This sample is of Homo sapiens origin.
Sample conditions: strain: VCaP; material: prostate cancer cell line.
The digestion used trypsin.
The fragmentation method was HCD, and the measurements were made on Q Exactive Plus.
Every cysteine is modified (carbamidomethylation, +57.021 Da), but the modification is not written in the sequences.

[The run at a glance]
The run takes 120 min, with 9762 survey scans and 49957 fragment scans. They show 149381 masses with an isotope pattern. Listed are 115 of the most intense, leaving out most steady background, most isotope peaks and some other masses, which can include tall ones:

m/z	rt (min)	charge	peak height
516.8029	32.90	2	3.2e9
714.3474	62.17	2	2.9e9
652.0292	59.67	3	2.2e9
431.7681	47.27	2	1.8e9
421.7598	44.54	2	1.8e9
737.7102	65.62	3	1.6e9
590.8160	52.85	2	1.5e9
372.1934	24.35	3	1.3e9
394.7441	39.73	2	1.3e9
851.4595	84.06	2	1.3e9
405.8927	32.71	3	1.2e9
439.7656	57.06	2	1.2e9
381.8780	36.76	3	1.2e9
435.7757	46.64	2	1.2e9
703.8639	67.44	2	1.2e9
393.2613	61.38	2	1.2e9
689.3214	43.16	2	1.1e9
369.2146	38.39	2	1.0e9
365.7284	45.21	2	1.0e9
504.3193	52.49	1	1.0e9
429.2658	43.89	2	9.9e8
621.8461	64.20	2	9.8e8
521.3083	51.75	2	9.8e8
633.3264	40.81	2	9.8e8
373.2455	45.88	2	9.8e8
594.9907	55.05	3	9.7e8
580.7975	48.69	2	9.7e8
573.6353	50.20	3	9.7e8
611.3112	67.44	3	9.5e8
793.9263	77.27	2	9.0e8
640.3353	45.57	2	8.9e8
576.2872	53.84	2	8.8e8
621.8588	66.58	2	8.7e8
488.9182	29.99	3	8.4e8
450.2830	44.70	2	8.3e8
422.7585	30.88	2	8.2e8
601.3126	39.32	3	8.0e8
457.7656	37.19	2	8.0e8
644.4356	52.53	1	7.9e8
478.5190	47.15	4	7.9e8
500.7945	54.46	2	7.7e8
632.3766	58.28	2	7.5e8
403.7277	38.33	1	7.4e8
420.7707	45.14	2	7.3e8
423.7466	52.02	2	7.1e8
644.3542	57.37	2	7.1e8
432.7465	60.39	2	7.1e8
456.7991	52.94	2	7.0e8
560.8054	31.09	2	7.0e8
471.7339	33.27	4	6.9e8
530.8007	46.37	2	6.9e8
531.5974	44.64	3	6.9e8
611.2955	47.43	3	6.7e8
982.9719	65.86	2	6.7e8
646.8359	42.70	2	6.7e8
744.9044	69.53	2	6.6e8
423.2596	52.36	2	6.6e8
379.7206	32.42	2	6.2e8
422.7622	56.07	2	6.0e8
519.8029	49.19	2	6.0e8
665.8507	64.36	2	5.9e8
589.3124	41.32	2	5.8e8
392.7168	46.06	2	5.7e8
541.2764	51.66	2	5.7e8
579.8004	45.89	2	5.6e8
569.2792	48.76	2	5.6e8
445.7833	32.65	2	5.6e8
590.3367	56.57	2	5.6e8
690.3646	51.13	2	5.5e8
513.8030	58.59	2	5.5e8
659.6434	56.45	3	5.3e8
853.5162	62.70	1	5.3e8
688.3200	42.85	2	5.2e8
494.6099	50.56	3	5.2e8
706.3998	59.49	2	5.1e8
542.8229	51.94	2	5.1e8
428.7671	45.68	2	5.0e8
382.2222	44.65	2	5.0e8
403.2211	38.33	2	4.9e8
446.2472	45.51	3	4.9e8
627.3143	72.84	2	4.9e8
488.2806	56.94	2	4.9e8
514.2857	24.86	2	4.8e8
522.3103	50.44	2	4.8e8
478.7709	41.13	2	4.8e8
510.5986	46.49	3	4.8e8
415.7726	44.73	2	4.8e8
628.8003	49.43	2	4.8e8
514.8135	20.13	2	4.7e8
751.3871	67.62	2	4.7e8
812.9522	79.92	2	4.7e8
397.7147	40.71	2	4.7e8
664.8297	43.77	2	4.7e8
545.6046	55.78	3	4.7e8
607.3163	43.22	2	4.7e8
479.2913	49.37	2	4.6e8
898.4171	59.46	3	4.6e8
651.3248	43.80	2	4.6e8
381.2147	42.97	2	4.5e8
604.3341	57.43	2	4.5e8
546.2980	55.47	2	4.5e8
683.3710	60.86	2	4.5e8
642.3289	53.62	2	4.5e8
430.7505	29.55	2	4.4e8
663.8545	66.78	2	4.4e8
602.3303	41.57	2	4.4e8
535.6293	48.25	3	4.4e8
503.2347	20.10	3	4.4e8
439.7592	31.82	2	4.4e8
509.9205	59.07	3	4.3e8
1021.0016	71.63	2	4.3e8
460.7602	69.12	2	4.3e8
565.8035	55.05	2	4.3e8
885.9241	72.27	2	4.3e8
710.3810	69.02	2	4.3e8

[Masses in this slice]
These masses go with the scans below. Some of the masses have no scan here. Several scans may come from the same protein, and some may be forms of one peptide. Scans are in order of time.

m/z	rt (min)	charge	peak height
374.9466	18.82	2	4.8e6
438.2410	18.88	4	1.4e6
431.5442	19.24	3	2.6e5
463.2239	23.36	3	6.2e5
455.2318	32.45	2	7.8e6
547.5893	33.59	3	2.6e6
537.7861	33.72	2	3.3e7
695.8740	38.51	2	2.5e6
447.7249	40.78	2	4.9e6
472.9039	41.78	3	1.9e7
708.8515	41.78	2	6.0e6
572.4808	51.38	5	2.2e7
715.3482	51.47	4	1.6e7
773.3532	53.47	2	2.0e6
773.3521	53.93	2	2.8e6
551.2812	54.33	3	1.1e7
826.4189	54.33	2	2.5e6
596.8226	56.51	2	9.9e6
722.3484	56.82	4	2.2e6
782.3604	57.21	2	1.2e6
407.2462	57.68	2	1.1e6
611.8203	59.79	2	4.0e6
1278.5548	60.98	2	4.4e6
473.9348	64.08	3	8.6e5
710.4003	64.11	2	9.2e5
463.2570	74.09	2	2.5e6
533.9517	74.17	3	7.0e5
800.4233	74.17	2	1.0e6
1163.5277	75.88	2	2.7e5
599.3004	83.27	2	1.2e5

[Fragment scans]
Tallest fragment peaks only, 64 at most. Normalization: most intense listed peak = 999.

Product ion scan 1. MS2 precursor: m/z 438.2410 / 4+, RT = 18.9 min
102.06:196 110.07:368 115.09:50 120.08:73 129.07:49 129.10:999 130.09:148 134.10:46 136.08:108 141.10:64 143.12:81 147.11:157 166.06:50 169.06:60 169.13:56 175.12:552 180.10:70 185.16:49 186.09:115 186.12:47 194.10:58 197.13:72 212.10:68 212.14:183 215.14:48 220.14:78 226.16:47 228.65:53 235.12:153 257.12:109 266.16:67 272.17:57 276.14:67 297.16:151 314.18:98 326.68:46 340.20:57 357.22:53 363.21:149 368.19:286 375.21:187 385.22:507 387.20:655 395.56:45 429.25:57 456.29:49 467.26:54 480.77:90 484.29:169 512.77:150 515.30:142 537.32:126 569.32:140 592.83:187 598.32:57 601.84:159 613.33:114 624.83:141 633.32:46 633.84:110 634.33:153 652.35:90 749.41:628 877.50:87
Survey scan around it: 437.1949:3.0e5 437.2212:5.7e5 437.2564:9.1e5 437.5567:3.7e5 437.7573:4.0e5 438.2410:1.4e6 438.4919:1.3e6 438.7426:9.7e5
Identified fragments: 102.06: imm. E; 110.07: imm. H; 175.12: y1+; 186.09: int GQ; 186.12: b2+; 194.10: y3++; 226.16: int KP; 235.12: int PH; 257.12: int GQA; 266.16: int HK; 276.14: int M(ox)K; 297.16: b3-NH3+; 314.18: b3+; 326.68: y5++; 357.22: a4+; 363.21: int KPH; 368.19: b4-NH3+; 375.21: y6++; 385.22: b4+; 387.20: y3+; 456.29: a5+; 467.26: b5-NH3+; 480.77: y8-CH4SO++; 484.29: b5+; 512.77: y8++; 515.30: y4+; 537.32: y9-CH4SO++; 569.32: y9++; 601.84: y10-CH4SO++; 613.33: b6+; 624.83: y10-H2O++; 633.84: y10++; 652.35: y5+; 749.41: y6+; 877.50: y7+
Assignment: KGQAVELM(ox)KPHKPDR - 99%

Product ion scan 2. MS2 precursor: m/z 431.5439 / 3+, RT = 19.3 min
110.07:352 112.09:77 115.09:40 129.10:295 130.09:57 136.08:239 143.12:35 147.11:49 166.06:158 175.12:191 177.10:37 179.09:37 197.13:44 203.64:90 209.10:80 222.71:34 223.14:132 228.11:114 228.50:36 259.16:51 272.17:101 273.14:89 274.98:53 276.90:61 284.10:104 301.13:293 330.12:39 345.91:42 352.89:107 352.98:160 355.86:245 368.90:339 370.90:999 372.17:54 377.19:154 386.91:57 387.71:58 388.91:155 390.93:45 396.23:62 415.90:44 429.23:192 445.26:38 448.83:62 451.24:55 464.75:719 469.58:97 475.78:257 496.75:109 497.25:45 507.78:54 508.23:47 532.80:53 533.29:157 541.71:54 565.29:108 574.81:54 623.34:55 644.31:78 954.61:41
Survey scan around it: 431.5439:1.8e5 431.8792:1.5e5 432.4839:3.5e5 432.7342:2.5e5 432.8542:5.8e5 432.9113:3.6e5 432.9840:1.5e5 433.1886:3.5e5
Identified fragments: 110.07: imm. H; 112.09: imm. R-NH3; 136.08: imm. Y; 175.12: y1+; 223.14: y3++; 273.14: a2+; 301.13: b2+; 377.19: y9+++; 387.71: y6++; 445.26: y3+; 464.75: y8-CH4SO++; 496.75: y8++; 644.31: y5-NH3+
Assignment: YHAM(ox)ISENRR - 95%

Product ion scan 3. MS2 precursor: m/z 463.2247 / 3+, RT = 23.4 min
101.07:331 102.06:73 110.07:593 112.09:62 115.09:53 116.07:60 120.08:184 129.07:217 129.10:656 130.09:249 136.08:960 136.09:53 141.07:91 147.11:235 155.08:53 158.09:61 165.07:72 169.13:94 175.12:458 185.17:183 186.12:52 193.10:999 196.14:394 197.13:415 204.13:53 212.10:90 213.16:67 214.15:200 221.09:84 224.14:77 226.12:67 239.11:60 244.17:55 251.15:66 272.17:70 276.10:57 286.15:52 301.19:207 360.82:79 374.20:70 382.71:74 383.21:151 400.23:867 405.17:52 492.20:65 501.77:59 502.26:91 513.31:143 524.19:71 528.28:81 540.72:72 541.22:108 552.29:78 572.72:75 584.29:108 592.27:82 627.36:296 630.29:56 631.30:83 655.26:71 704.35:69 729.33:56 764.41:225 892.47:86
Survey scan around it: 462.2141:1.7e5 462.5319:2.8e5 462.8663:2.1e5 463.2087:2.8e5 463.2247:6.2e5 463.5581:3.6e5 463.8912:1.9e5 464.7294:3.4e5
Identified fragments: 101.07: imm. Q; 110.07: imm. H; 112.09: imm. R-NH3; 136.08: imm. Y; 158.09: y1-NH3+; 175.12: y1+; 193.10: a2+; 221.09: b2+; 226.12: int PQ; 276.10: int M(ox)Q; 286.15: y2-NH3+; 382.71: y6++; 383.21: y3-NH3+; 400.23: y3+; 502.26: y8-NH3++; 513.31: y4+; 541.22: int M(ox)QQH; 552.29: y9-CH4SO++; 584.29: y9++; 627.36: y5+; 764.41: y6+; 892.47: y7+
Assignment: GYM(ox)QQHNIPQR - 99%

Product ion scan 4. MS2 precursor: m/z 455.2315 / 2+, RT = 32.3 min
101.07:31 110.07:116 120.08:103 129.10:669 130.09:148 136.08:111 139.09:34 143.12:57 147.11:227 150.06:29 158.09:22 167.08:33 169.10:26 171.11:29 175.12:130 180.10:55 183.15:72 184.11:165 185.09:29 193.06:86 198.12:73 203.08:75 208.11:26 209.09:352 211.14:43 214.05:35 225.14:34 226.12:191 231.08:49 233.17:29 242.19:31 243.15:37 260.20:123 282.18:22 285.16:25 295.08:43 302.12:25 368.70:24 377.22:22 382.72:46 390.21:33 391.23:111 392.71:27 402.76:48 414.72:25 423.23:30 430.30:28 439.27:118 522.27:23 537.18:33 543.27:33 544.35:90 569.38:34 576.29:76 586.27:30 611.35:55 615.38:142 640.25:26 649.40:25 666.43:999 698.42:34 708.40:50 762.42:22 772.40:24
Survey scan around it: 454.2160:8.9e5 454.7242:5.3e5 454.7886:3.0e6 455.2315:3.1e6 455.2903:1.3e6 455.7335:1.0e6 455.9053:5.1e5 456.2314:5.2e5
Identified fragments: 129.10: y1-H2O+; 130.09: y1-NH3+; 147.11: y1+; 231.08: b2-CH4SO+; 242.19: y2-H2O+; 260.20: y2+; 295.08: b2+; 302.12: b3-CH4SO+; 423.23: p-CH4SO++; 430.30: y4+; 537.18: b5+; 544.35: y5+; 586.27: b6-CH4SO+; 615.38: y6+; 698.42: y7-CH4SO+; 762.42: y7+
Assignment: M(ox)M(ox)ANGILK - 99%

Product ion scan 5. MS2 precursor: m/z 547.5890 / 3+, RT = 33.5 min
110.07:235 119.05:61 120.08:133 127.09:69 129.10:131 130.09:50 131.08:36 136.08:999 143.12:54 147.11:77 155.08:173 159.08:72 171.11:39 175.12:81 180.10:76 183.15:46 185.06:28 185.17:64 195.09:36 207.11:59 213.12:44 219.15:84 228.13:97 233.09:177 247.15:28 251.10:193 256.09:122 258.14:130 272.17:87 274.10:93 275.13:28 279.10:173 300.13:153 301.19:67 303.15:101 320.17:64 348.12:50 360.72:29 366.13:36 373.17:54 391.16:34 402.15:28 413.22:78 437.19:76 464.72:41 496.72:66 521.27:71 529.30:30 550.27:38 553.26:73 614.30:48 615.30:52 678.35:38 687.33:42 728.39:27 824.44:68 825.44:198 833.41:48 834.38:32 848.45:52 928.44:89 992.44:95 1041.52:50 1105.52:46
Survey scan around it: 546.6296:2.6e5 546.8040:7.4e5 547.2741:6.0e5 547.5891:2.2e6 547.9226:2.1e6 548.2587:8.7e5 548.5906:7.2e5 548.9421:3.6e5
Identified fragments: 110.07: imm. H; 131.08: int SA-CO; 136.08: imm. Y; 143.12: int AV-CO; 159.08: int SA; 171.11: int AV; 195.09: int HG; 251.10: a2+; 256.09: int DSA-H2O; 258.14: int SAV; 274.10: int DSA; 275.13: int HH; 279.10: b2+; 300.13: y3+; 348.12: b3-H2O+; 366.13: b3+; 373.17: int DSAV; 437.19: y4+; 464.72: y9-CH4SO++; 496.72: y9++; 521.27: y10-CH4SO++; 550.27: y5+; 553.26: y10++; 687.33: y6+; 928.44: y9-CH4SO+; 992.44: y9+; 1041.52: y10-CH4SO+; 1105.52: y10+
Assignment: YDSAVLGTM(ox)HLHHGS - 99%

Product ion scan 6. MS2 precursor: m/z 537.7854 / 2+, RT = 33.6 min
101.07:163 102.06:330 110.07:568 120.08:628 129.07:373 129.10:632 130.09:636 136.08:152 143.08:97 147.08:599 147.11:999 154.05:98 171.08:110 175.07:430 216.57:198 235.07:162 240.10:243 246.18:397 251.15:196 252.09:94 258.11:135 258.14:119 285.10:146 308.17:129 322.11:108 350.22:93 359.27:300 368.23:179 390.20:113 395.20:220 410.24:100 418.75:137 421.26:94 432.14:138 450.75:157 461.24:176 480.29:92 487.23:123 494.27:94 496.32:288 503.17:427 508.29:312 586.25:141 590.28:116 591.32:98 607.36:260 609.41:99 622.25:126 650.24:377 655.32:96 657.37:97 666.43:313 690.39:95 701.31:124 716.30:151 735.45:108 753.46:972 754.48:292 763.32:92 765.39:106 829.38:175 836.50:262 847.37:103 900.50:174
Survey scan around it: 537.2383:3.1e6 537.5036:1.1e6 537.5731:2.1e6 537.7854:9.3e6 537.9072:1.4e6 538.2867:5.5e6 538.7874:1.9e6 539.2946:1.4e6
Identified fragments: 110.07: imm. H; 129.10: y1-H2O+; 130.09: y1-NH3+; 147.08: a2+; 147.11: y1+; 175.07: b2+; 235.07: int SM(ox); 246.18: y2+; 251.15: int LH; 258.11: b3-CH4SO+; 258.14: int SGL; 308.17: int GLH; 322.11: b3+; 350.22: int HLV; 359.27: y3+; 368.23: y7-H2O++; 395.20: int SGLH; 418.75: y8-CH4SO++; 421.26: int GLHL; 450.75: y8++; 494.27: y9++; 496.32: y4+; 609.41: y5+; 666.43: y6+; 716.30: b7+; 735.45: y7-H2O+; 753.46: y7+; 765.39: b8-CH4SO+; 829.38: b8+; 836.50: y8-CH4SO+; 900.50: y8+
Assignment: SSM(ox)SGLHLVK - 99%
Apparently also in the isolation window: HM(ox)M(ox)AFIEQEANEK, charge 3, m/z 537.24; its peaks: 285.10: b2+; 390.20: y3+; 432.14: b3+; 461.24: y4+; 503.17: b4+; 590.28: y5+; 650.24: b5+; 763.32: b6+

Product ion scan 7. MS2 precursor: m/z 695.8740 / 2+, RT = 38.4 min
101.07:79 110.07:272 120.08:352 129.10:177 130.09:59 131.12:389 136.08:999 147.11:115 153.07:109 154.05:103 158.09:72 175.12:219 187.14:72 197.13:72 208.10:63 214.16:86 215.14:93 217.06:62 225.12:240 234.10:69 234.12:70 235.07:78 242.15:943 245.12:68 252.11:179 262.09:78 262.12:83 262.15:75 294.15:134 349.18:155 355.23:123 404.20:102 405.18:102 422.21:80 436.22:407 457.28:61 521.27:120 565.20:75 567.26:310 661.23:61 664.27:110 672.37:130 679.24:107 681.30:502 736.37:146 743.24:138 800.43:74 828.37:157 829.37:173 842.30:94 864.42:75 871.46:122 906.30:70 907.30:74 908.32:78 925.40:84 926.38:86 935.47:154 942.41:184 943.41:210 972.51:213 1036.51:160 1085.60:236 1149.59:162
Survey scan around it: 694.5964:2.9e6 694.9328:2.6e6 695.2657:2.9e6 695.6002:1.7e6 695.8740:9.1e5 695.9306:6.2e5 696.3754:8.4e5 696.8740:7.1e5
Identified fragments: 101.07: imm. Q; 129.10: y1-H2O+; 130.09: y1-NH3+; 147.11: y1+; 214.16: a2+; 225.12: b2-NH3+; 242.15: b2+; 294.15: y2+; 355.23: b3+; 404.20: y3-H2O+; 405.18: y3-NH3+; 422.21: y3+; 457.28: y4-CH4SO+; 521.27: y4+; 672.37: y6-CH4SO+; 736.37: y6+; 864.42: y7+; 871.46: y8-CH4SO+; 935.47: y8+; 972.51: y9-CH4SO+; 1036.51: y9+; 1085.60: y10-CH4SO+; 1149.59: y10+
Assignment: LQLTAQSQVQM(ox)K - 99%
Apparently also in the isolation window: GGHM(ox)DDGGYSM(ox)NFNMSSSR, charge 3, m/z 694.60; its peaks: 175.12: y1+; 252.11: b3+; 262.15: y2+; 349.18: y3+; 436.22: y4+; 567.26: y5+; 681.30: y6+; 743.24: b8+; 828.37: y7+; 942.41: y8+

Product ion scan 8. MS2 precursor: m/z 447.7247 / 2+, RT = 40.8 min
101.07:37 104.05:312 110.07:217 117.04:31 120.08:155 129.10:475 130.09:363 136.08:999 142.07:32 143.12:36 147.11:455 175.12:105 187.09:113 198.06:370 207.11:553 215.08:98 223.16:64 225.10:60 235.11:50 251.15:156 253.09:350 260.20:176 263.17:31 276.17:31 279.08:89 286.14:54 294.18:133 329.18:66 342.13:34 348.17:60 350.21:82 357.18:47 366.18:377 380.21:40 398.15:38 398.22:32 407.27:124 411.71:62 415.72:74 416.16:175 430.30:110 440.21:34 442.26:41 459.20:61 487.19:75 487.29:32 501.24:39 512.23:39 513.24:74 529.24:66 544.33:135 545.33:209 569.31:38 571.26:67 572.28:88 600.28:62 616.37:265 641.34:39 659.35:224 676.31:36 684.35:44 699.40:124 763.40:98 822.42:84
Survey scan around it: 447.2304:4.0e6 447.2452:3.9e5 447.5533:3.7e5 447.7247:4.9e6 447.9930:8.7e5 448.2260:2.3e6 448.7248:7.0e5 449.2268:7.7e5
Relative to scan 4, this peptide measures about 15.01 Da lighter. The peaks in common include scan 4's y1+, y2+ and y4+.
Identified fragments: 104.05: imm. M; 129.10: y1-H2O+; 130.09: y1-NH3+; 147.11: y1+; 215.08: b2-CH4SO+; 260.20: y2+; 279.08: b2+; 357.18: int AN(deam)GI; 415.72: p-CH4SO++; 430.30: y4+; 545.33: y5+; 571.26: b6-CH4SO+; 616.37: y6+; 699.40: y7-CH4SO+; 763.40: y7+
Assignment: MM(ox)AN(deam)GILK - 90%; or M(ox)MAN(deam)GILK - 5%

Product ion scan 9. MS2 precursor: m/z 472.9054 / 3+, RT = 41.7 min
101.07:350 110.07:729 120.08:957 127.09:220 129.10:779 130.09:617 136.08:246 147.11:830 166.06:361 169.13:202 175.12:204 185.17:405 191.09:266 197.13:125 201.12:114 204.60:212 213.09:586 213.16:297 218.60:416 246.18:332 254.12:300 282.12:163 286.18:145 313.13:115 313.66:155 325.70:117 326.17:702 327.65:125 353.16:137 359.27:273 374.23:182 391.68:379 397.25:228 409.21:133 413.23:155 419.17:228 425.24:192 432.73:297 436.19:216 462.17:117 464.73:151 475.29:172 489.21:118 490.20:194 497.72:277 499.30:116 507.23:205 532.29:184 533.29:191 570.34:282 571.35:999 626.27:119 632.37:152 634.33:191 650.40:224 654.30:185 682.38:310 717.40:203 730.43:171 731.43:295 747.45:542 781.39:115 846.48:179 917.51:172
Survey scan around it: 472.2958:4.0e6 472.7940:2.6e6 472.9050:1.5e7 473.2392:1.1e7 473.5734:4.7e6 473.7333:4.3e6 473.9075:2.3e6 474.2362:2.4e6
Identified fragments: 101.07: imm. Q; 110.07: imm. H; 120.08: imm. F; 129.10: y1-H2O+; 130.09: y1-NH3+; 147.11: y1+; 191.09: a2+; 246.18: y2+; 282.12: int SGH; 286.18: y5++; 326.17: int PDL; 353.16: int ASGH; 359.27: y3+; 425.24: int PDLV; 436.19: b5-CH4SO+; 507.23: b6-CH4SO+; 571.35: y5+; 654.30: b7-CH4SO+; 682.38: y6-NH3+; 917.51: y8+
Assignment: M(ox)ASGHAFQPDLVK - 99%

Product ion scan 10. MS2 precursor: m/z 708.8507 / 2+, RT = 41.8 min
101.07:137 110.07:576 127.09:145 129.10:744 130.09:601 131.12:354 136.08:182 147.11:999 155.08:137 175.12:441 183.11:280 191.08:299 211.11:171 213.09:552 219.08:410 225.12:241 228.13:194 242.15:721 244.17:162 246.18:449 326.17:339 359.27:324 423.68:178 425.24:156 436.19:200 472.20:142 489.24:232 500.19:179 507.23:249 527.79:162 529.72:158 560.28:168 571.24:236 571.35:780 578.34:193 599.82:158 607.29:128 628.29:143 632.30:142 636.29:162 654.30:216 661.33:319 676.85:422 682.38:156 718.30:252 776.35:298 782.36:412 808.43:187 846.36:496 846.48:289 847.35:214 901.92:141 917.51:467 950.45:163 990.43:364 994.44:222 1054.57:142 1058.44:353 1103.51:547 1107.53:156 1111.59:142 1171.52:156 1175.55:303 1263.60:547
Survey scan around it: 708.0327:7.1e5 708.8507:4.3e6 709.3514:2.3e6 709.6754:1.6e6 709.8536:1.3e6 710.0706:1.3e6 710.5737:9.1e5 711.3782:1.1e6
The same neutral mass as scan 9, at another charge and at about the same time. The peaks in common include scan 9's y1+, y2+, y3+, y5+ and y8+.
Identified fragments: 101.07: imm. Q; 110.07: imm. H; 129.10: y1-H2O+; 130.09: y1-NH3+; 147.11: y1+; 155.08: b2-CH4SO+; 191.08: a2+; 213.09: int PD; 219.08: b2+; 246.18: y2+; 326.17: int PDL; 359.27: y3+; 423.68: b8++; 425.24: int PDLV; 436.19: b5-CH4SO+; 507.23: b6-CH4SO+; 527.79: y9++; 529.72: b10++; 571.24: b6+; 571.35: y5+; 599.82: y11++; 654.30: b7-CH4SO+; 676.85: p-CH4SO++; 682.38: y6-NH3+; 718.30: b7+; 782.36: b8-CH4SO+; 846.36: b8+; 917.51: y8+; 994.44: b10-CH4SO+; 1054.57: y9+; 1058.44: b10+; 1107.53: b11-CH4SO+; 1111.59: y10+; 1171.52: b11+
Assignment: M(ox)ASGHAFQPDLVK - 99%

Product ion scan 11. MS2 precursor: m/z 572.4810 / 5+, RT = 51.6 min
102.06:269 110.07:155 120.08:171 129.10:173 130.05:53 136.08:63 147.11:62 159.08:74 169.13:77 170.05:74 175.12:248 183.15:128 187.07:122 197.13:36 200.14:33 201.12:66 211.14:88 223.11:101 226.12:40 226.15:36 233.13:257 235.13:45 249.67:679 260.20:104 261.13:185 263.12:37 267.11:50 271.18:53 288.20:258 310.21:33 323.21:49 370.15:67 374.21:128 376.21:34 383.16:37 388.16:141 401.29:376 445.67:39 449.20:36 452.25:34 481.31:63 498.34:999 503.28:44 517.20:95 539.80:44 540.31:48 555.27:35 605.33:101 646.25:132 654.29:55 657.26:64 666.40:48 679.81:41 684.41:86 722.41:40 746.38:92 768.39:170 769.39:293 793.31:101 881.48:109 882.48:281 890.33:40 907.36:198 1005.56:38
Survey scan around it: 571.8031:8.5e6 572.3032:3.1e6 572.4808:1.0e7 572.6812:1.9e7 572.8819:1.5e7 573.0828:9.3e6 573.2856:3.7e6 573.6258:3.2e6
Identified fragments: 102.06: imm. E; 110.07: imm. H; 120.08: imm. F; 136.08: imm. Y; 159.08: int TG; 175.12: y1+; 183.15: int PL-CO; 187.07: int GE; 211.14: int PL; 223.11: a2+; 226.15: int PK; 249.67: y4++; 267.11: int HE; 271.18: y2-NH3+; 288.20: y2+; 323.21: int PPK; 370.15: b3-H2O+; 388.16: b3+; 401.29: y3+; 445.67: b7-NH3++; 452.25: int PPKE; 481.31: y4-NH3+; 498.34: y4+; 517.20: b4+; 646.25: b5+; 654.29: b16+++; 666.40: y6-H2O+; 679.81: b11++; 684.41: y6+; 793.31: b6+; 890.33: b7-NH3+; 907.36: b7+
Assignment: SYHEEFNPPKEPM(ox)KDDITGEPLIR - 99%

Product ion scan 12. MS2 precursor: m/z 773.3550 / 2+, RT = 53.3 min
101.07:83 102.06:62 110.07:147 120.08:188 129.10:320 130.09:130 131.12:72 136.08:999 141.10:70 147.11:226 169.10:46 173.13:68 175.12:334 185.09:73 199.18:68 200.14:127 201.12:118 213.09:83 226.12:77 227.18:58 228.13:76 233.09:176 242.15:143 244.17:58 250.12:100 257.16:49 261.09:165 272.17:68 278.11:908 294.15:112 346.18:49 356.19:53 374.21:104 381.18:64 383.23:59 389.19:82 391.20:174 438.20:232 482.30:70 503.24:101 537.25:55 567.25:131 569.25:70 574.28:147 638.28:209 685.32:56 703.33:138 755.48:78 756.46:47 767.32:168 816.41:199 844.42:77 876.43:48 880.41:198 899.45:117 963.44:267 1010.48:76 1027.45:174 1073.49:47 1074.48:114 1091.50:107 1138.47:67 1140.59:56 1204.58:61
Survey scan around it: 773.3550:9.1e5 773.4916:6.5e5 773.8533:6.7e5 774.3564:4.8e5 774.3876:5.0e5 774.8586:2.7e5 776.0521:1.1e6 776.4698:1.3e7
Identified fragments: 101.07: imm. Q; 102.06: imm. E; 129.10: y1-H2O+; 130.09: y1-NH3+; 136.08: imm. Y; 147.11: y1+; 200.14: int NL-CO; 228.13: int NL; 242.15: int LQ; 250.12: a2+; 261.09: b2-NH3+; 278.11: b2+; 294.15: y2+; 356.19: int NLQ; 381.18: y3+; 389.19: int LQM(ox); 391.20: b3+; 438.20: y4+; 503.24: y5-CH4SO+; 567.25: y5+; 569.25: y10-H2O++; 574.28: y6-CH4SO+; 638.28: y6+; 703.33: y7-CH4SO+; 767.32: y7+; 816.41: y8-CH4SO+; 844.42: b7-CH4SO+; 880.41: y8+; 963.44: y9-CH4SO+; 1027.45: y9+; 1091.50: y10-CH4SO+; 1138.47: y10-NH3+
Assignment: YNLQM(ox)LEAEGSM(ox)K - 99%

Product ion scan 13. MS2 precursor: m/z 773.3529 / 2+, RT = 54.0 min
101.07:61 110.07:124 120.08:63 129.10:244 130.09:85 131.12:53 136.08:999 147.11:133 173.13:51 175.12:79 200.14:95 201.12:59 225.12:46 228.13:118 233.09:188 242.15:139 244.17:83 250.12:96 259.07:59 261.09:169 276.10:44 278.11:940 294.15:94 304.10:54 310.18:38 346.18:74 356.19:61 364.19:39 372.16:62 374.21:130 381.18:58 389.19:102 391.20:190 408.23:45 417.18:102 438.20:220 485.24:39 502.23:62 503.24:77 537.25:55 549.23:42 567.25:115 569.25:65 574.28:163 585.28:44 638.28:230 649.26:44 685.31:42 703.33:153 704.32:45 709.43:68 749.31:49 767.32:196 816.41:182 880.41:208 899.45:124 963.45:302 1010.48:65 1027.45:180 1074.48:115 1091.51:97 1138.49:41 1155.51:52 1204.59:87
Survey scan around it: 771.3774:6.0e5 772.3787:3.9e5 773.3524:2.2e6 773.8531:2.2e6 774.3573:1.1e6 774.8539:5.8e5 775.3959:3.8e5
The same precursor as scan 12. Recurring here: that scan's y2+, y3+, y4+, y5+, y6+, y7+, y8+ and y9+.
Identified fragments: 101.07: imm. Q; 129.10: y1-H2O+; 130.09: y1-NH3+; 136.08: imm. Y; 147.11: y1+; 200.14: int NL-CO; 228.13: int NL; 242.15: int LQ; 250.12: a2+; 261.09: b2-NH3+; 276.10: int QM(ox); 278.11: b2+; 294.15: y2+; 356.19: int NLQ; 381.18: y3+; 389.19: int LQM(ox); 391.20: b3+; 438.20: y4+; 502.23: b4-NH3+; 503.24: y5-CH4SO+; 549.23: y5-H2O+; 567.25: y5+; 569.25: y10-H2O++; 574.28: y6-CH4SO+; 638.28: y6+; 649.26: b5-NH3+; 703.33: y7-CH4SO+; 749.31: y7-H2O+; 767.32: y7+; 816.41: y8-CH4SO+; 880.41: y8+; 963.45: y9-CH4SO+; 1027.45: y9+; 1091.51: y10-CH4SO+; 1155.51: y10+; 1204.59: y11-CH4SO+
Assignment: YNLQM(ox)LEAEGSM(ox)K - 99%

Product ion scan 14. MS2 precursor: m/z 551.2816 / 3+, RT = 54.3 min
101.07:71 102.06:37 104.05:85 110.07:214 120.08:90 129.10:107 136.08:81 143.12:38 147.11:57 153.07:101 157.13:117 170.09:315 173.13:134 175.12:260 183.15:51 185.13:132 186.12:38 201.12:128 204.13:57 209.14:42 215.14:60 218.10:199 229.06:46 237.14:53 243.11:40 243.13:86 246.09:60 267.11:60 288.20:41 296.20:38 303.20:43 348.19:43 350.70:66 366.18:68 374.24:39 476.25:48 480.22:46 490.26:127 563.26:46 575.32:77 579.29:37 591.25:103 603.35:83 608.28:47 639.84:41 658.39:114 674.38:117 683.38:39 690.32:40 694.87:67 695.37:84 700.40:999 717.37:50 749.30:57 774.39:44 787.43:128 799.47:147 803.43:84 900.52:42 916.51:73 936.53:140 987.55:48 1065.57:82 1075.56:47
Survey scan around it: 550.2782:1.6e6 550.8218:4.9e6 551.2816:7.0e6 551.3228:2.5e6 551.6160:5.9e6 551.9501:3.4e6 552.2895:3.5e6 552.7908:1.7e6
Identified fragments: 101.07: imm. Q; 102.06: imm. E; 104.05: imm. M; 110.07: imm. H; 173.13: int LS-CO; 175.12: y1+; 201.12: int LS; 209.14: int HV-CO; 218.10: a2+; 229.06: b2-NH3+; 237.14: int HV; 243.11: int QN; 246.09: b2+; 267.11: int EH; 350.70: y6++; 366.18: int VEH; 480.22: int NVEH; 490.26: y4+; 603.35: y5+; 639.84: y11++; 683.38: y6-NH3+; 694.87: y12-H2O++; 695.37: y12-NH3++; 700.40: y6+; 799.47: y7+; 936.53: y8+; 1065.57: y9+
Assignment: NMQNVEHVPLSLDR - 99%
Apparently also in the isolation window: ALLEVVQSGGK, charge 2, m/z 550.82; its peaks: 147.11: y1+; 185.13: b2+; 204.13: y2+; 348.19: y4+; 476.25: y5+; 575.32: y6+; 674.38: y7+; 803.43: y8+; 916.51: y9+

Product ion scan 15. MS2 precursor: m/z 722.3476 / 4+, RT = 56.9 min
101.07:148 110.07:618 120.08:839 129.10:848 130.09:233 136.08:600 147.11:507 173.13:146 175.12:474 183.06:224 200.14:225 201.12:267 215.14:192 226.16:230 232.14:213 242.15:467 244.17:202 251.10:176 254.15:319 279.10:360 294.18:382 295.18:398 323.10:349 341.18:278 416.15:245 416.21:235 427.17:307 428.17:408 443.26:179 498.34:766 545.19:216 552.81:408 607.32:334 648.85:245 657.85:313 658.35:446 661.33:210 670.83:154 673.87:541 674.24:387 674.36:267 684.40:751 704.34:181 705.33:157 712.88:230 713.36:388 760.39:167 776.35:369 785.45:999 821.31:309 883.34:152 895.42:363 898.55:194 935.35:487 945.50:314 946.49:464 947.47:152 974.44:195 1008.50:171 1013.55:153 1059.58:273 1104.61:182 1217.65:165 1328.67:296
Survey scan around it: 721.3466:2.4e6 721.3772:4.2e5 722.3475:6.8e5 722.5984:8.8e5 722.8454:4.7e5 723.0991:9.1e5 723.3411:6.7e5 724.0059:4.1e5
Against scan 11, this peptide measures about 27.99 Da heavier. Shared peaks include scan 11's y1+, y4+ and y6+. Shifted by that mass: that scan's b3+ to 416.15, b4+ to 545.19, b5+ to 674.24, b6+ to 821.31, b7+ to 935.35.
Identified fragments: 110.07: imm. H; 120.08: imm. F; 136.08: imm. Y; 175.12: y1+; 251.10: a2+; 279.10: b2+; 416.15: b3+; 498.34: y4+; 545.19: b4+; 674.24: b5+; 684.40: y6+; 785.45: y7+; 821.31: b6+; 898.55: y8+; 935.35: b7+; 1013.55: y9+
Assignment: (fo)-SYHEEFNPPKEPM(ox)KDDITGEPLIR - 75%; or S(fo)YHEEFNPPKEPM(ox)KDDITGEPLIR - 10%; or another sequence or form - 15%

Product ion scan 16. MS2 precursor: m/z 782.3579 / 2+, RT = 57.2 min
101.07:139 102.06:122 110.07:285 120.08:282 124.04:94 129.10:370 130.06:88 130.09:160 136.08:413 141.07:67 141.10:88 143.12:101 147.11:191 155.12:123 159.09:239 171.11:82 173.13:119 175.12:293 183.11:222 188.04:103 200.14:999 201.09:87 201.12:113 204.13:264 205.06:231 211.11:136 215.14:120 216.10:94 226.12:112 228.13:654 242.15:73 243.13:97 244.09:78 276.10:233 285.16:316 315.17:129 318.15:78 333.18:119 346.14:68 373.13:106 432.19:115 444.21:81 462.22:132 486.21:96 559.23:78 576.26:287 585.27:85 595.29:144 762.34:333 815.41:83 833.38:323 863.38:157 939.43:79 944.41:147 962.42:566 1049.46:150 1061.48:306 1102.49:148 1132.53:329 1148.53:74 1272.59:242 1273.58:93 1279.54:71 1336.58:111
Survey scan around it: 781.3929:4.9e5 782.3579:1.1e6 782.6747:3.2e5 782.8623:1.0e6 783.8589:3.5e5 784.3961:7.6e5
Identified fragments: 102.06: imm. E; 129.10: y1-H2O+; 130.09: y1-NH3+; 143.12: int LG-CO; 147.11: y1+; 159.09: imm. W; 171.11: int LG; 200.14: a2+; 201.09: int EA; 204.13: y2+; 205.06: int GM(ox); 211.11: b2-NH3+; 216.10: int NE-CO; 228.13: b2+; 244.09: int NE; 276.10: int GM(ox)A; 285.16: b3+; 315.17: y3-H2O+; 318.15: int LGM(ox); 333.18: y3+; 373.13: int NEE; 432.19: b4+; 444.21: y4-H2O+; 462.22: y4+; 486.21: b5-NH3+; 576.26: y5+; 585.27: b6-NH3+; 762.34: y6+; 833.38: y7+; 944.41: y8-H2O+; 962.42: y8+; 1061.48: y9+; 1132.53: y10+; 1272.59: y12-CH4SO+; 1336.58: y12+
Assignment: NLGM(ox)AVEAWNEEGK - 99%

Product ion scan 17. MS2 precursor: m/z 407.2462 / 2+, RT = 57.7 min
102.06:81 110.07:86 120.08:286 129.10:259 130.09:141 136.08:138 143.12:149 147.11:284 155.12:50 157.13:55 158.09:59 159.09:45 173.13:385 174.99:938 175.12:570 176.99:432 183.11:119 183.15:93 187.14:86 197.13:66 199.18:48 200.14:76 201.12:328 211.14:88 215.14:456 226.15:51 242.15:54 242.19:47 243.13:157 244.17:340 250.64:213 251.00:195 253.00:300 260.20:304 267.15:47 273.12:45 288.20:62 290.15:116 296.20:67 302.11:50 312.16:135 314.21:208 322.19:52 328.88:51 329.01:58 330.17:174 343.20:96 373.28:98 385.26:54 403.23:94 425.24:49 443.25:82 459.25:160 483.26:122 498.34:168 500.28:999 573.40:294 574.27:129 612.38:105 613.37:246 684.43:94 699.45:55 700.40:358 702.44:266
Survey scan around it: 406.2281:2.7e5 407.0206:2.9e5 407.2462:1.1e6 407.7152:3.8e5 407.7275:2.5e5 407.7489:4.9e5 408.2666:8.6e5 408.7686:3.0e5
Identified fragments: 158.09: y1-NH3+; 173.13: a2+; 175.12: y1+; 183.11: b2-H2O+; 201.12: b2+; 250.64: y4++; 273.12: y2-NH3+; 290.15: y2+; 296.20: b3-H2O+; 314.21: b3+; 403.23: y3+; 483.26: y4-NH3+; 500.28: y4+; 613.37: y5+; 700.40: y6+
Assignment: LSLPLDR - 99%

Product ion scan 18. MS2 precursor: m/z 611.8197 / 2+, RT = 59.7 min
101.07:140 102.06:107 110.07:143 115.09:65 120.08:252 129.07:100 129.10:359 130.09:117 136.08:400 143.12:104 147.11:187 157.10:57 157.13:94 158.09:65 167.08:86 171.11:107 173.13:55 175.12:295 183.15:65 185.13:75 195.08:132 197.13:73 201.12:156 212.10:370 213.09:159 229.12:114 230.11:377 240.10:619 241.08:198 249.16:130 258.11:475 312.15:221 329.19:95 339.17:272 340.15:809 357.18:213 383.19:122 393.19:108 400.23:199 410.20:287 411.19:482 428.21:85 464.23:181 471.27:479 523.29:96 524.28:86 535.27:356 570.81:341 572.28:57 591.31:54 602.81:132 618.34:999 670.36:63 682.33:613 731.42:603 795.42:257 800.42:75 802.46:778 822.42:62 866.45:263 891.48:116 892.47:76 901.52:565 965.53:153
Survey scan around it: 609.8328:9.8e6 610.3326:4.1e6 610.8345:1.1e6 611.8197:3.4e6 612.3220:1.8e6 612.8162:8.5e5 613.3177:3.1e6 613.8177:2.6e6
Identified fragments: 101.07: a1+; 102.06: imm. E; 120.08: imm. F; 143.12: int VA-CO; 157.13: int AL-CO; 158.09: y1-NH3+; 171.11: int VA; 175.12: y1+; 185.13: int AL; 201.12: int EV-CO; 229.12: int EV; 230.11: a2+; 240.10: b2-H2O+; 241.08: b2-NH3+; 258.11: b2+; 329.19: y3-CH4SO+; 339.17: b3-H2O+; 340.15: b3-NH3+; 357.18: b3+; 393.19: y3+; 400.23: y4-CH4SO+; 410.20: b4-H2O+; 411.19: b4-NH3+; 428.21: b4+; 464.23: y4+; 471.27: y5-CH4SO+; 523.29: b5-H2O+; 524.28: b5-NH3+; 535.27: y5+; 602.81: p-H2O++; 618.34: y6-CH4SO+; 682.33: y6+; 731.42: y7-CH4SO+; 795.42: y7+; 802.46: y8-CH4SO+; 866.45: y8+; 901.52: y9-CH4SO+; 965.53: y9+
Assignment: QEVALFAAAM(ox)R - 99%

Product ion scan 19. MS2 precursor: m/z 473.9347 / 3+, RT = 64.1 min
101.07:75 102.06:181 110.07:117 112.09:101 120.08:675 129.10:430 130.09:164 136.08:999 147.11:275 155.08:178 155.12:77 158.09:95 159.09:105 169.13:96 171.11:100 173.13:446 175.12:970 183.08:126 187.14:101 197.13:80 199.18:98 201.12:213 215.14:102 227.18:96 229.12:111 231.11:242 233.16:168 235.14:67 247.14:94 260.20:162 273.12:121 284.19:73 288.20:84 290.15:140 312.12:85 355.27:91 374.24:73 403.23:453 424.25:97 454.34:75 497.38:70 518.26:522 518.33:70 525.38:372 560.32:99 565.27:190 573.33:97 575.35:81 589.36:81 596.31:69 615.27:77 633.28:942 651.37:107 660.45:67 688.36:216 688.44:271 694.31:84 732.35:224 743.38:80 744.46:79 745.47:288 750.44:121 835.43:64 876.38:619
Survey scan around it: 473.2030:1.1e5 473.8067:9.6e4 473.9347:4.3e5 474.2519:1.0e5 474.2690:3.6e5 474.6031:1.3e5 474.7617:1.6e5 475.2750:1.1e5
Identified fragments: 112.09: imm. R-NH3; 136.08: imm. Y; 158.09: y1-NH3+; 169.13: b3-H2O++; 171.11: int VA; 175.12: y1+; 199.18: int LI-CO; 201.12: int DL-CO; 227.18: int LI; 229.12: int DL; 273.12: y2-NH3+; 284.19: int IVA; 290.15: y2+; 355.27: b3+; 403.23: y3+; 454.34: b4+; 497.38: a5+; 518.26: y4+; 525.38: b5+; 615.27: y5-H2O+; 633.28: y5+; 660.45: a6+; 688.44: b6+; 732.35: y6+
Assignment: KLIVAYVDDLDR - 99%

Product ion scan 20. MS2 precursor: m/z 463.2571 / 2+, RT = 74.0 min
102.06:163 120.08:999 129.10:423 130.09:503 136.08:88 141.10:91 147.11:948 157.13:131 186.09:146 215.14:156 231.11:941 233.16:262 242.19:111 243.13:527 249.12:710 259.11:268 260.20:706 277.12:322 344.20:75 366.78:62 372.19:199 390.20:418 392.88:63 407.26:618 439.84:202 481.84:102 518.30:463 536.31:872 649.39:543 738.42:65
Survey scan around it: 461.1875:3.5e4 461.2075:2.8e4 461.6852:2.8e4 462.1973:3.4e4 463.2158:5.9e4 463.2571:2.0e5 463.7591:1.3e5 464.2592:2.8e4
Identified fragments: 102.06: a1+; 120.08: imm. F; 129.10: y1-H2O+; 130.09: y1-NH3+; 147.11: y1+; 215.14: int IE-CO; 242.19: y2-H2O+; 243.13: int IE; 249.12: a2+; 259.11: b2-H2O+; 260.20: y2+; 277.12: b2+; 372.19: b3-H2O+; 390.20: b3+; 407.26: y3+; 518.30: y4-H2O+; 536.31: y4+; 649.39: y5+
Assignment: EFIEFLK - 99%

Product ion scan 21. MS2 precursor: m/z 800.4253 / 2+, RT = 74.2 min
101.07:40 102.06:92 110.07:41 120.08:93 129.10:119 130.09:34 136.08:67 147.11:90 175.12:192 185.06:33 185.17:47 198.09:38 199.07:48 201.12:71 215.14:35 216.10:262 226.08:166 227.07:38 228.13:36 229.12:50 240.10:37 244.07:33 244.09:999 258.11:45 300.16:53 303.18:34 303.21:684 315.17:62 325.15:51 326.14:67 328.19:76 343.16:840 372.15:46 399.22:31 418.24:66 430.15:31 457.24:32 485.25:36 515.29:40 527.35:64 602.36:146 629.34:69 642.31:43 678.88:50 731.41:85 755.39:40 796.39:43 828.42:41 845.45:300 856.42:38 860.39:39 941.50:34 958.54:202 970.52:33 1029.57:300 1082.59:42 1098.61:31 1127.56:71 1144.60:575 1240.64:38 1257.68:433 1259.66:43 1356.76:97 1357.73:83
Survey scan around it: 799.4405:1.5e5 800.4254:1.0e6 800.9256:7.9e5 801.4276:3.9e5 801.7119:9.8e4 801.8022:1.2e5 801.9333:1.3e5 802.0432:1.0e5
Identified fragments: 102.06: imm. E; 175.12: y1+; 201.12: int EV-CO; 216.10: a2+; 226.08: b2-H2O+; 227.07: b2-NH3+; 228.13: int LN; 229.12: int EV; 244.09: b2+; 300.16: int IDA; 303.21: y2+; 315.17: a3+; 325.15: b3-H2O+; 326.14: b3-NH3+; 328.19: int VID; 343.16: b3+; 399.22: int VIDA; 418.24: y3+; 515.29: y9++; 602.36: y5+; 629.34: y11++; 642.31: b6+; 678.88: y12++; 731.41: y6+; 755.39: b7+; 828.42: y7-NH3+; 845.45: y7+; 941.50: y8-NH3+; 958.54: y8+; 1029.57: y9+; 1127.56: y10-NH3+; 1144.60: y10+; 1257.68: y11+; 1356.76: y12+
Assignment: NEVIDALNEAIDKR - 99%

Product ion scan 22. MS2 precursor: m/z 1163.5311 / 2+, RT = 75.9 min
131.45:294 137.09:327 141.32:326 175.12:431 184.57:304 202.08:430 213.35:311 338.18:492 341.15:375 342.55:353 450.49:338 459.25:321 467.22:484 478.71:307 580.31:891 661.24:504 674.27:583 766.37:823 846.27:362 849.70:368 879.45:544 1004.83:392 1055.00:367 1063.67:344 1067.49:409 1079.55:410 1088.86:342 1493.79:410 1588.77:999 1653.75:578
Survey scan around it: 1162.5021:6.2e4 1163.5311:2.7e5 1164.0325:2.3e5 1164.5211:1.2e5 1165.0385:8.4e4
Identified fragments: 175.12: y1+; 202.08: b2+; 338.18: y2+; 467.22: y3+; 580.31: y4+; 661.24: int PEEM(ox)AS; 674.27: b6+; 766.37: y6+; 879.45: y7+; 1079.55: y9+
Assignment: NSNEQTPEEM(ox)ASLIADLEYR - 90%

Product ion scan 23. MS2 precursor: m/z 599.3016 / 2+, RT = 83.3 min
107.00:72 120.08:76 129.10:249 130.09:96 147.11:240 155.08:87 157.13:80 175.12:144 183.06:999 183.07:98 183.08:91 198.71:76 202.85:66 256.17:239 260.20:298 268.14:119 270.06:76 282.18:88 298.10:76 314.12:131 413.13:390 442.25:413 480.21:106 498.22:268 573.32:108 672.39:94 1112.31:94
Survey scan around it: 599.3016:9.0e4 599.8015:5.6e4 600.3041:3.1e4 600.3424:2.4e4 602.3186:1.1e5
Identified fragments: nothing assigned
Assignment: no reliable match

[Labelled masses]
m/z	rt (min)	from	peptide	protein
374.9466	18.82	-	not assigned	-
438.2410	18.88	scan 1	KGQAVELM(ox)KPHKPDR	PPM1E
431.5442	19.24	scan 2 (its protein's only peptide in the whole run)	YHAM(ox)ISENRR	CCDC127 (rests on one peptide)
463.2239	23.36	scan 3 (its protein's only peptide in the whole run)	GYM(ox)QQHNIPQR	HNF1B (rests on one peptide)
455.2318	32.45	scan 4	M(ox)M(ox)ANGILK	AHCY
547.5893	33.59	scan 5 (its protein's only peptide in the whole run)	YDSAVLGTM(ox)HLHHGS	ANKRD10 (rests on one peptide)
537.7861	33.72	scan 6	SSM(ox)SGLHLVK	ACACA
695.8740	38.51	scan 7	LQLTAQSQVQM(ox)K	MEN1
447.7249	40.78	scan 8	MM(ox)AN(deam)GILK (site uncertain)	AHCY
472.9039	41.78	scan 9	M(ox)ASGHAFQPDLVK	AACS
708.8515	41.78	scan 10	M(ox)ASGHAFQPDLVK	AACS
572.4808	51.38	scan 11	SYHEEFNPPKEPM(ox)KDDITGEPLIR	AK2
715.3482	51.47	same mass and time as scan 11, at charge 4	SYHEEFNPPKEPM(ox)KDDITGEPLIR	AK2
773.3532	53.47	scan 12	YNLQM(ox)LEAEGSM(ox)K	FLAD1
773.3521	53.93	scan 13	YNLQM(ox)LEAEGSM(ox)K	FLAD1
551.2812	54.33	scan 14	NMQNVEHVPLSLDR	PSMB1
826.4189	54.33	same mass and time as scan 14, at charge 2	NMQNVEHVPLSLDR	PSMB1
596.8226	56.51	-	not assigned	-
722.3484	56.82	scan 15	(fo)-SYHEEFNPPKEPM(ox)KDDITGEPLIR (site uncertain)	AK2
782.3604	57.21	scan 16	NLGM(ox)AVEAWNEEGK	AACS
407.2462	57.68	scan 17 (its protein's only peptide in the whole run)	LSLPLDR	NDST1 (rests on one peptide)
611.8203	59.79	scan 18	QEVALFAAAM(ox)R	AACS
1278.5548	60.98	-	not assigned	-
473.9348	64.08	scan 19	KLIVAYVDDLDR	TCERG1
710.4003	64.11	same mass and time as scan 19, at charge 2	KLIVAYVDDLDR	TCERG1
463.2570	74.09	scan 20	EFIEFLK	RABGEF1
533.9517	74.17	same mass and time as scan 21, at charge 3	NEVIDALNEAIDKR	LIG4
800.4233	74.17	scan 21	NEVIDALNEAIDKR	LIG4
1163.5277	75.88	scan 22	NSNEQTPEEM(ox)ASLIADLEYR	LIG4
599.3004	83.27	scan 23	not assigned	-

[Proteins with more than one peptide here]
- Scans 9, 10, 16 and 18: 3 peptides of Acetoacetyl-CoA synthetase (AACS, Q86V21). These scans cover residues 136-146, 463-476 and 589-601 of its 672 residues.
- Scans 21 and 22: 2 peptides of DNA ligase 4 (LIG4, P49917). These scans cover residues 412-425 and 783-802 of its 911 residues.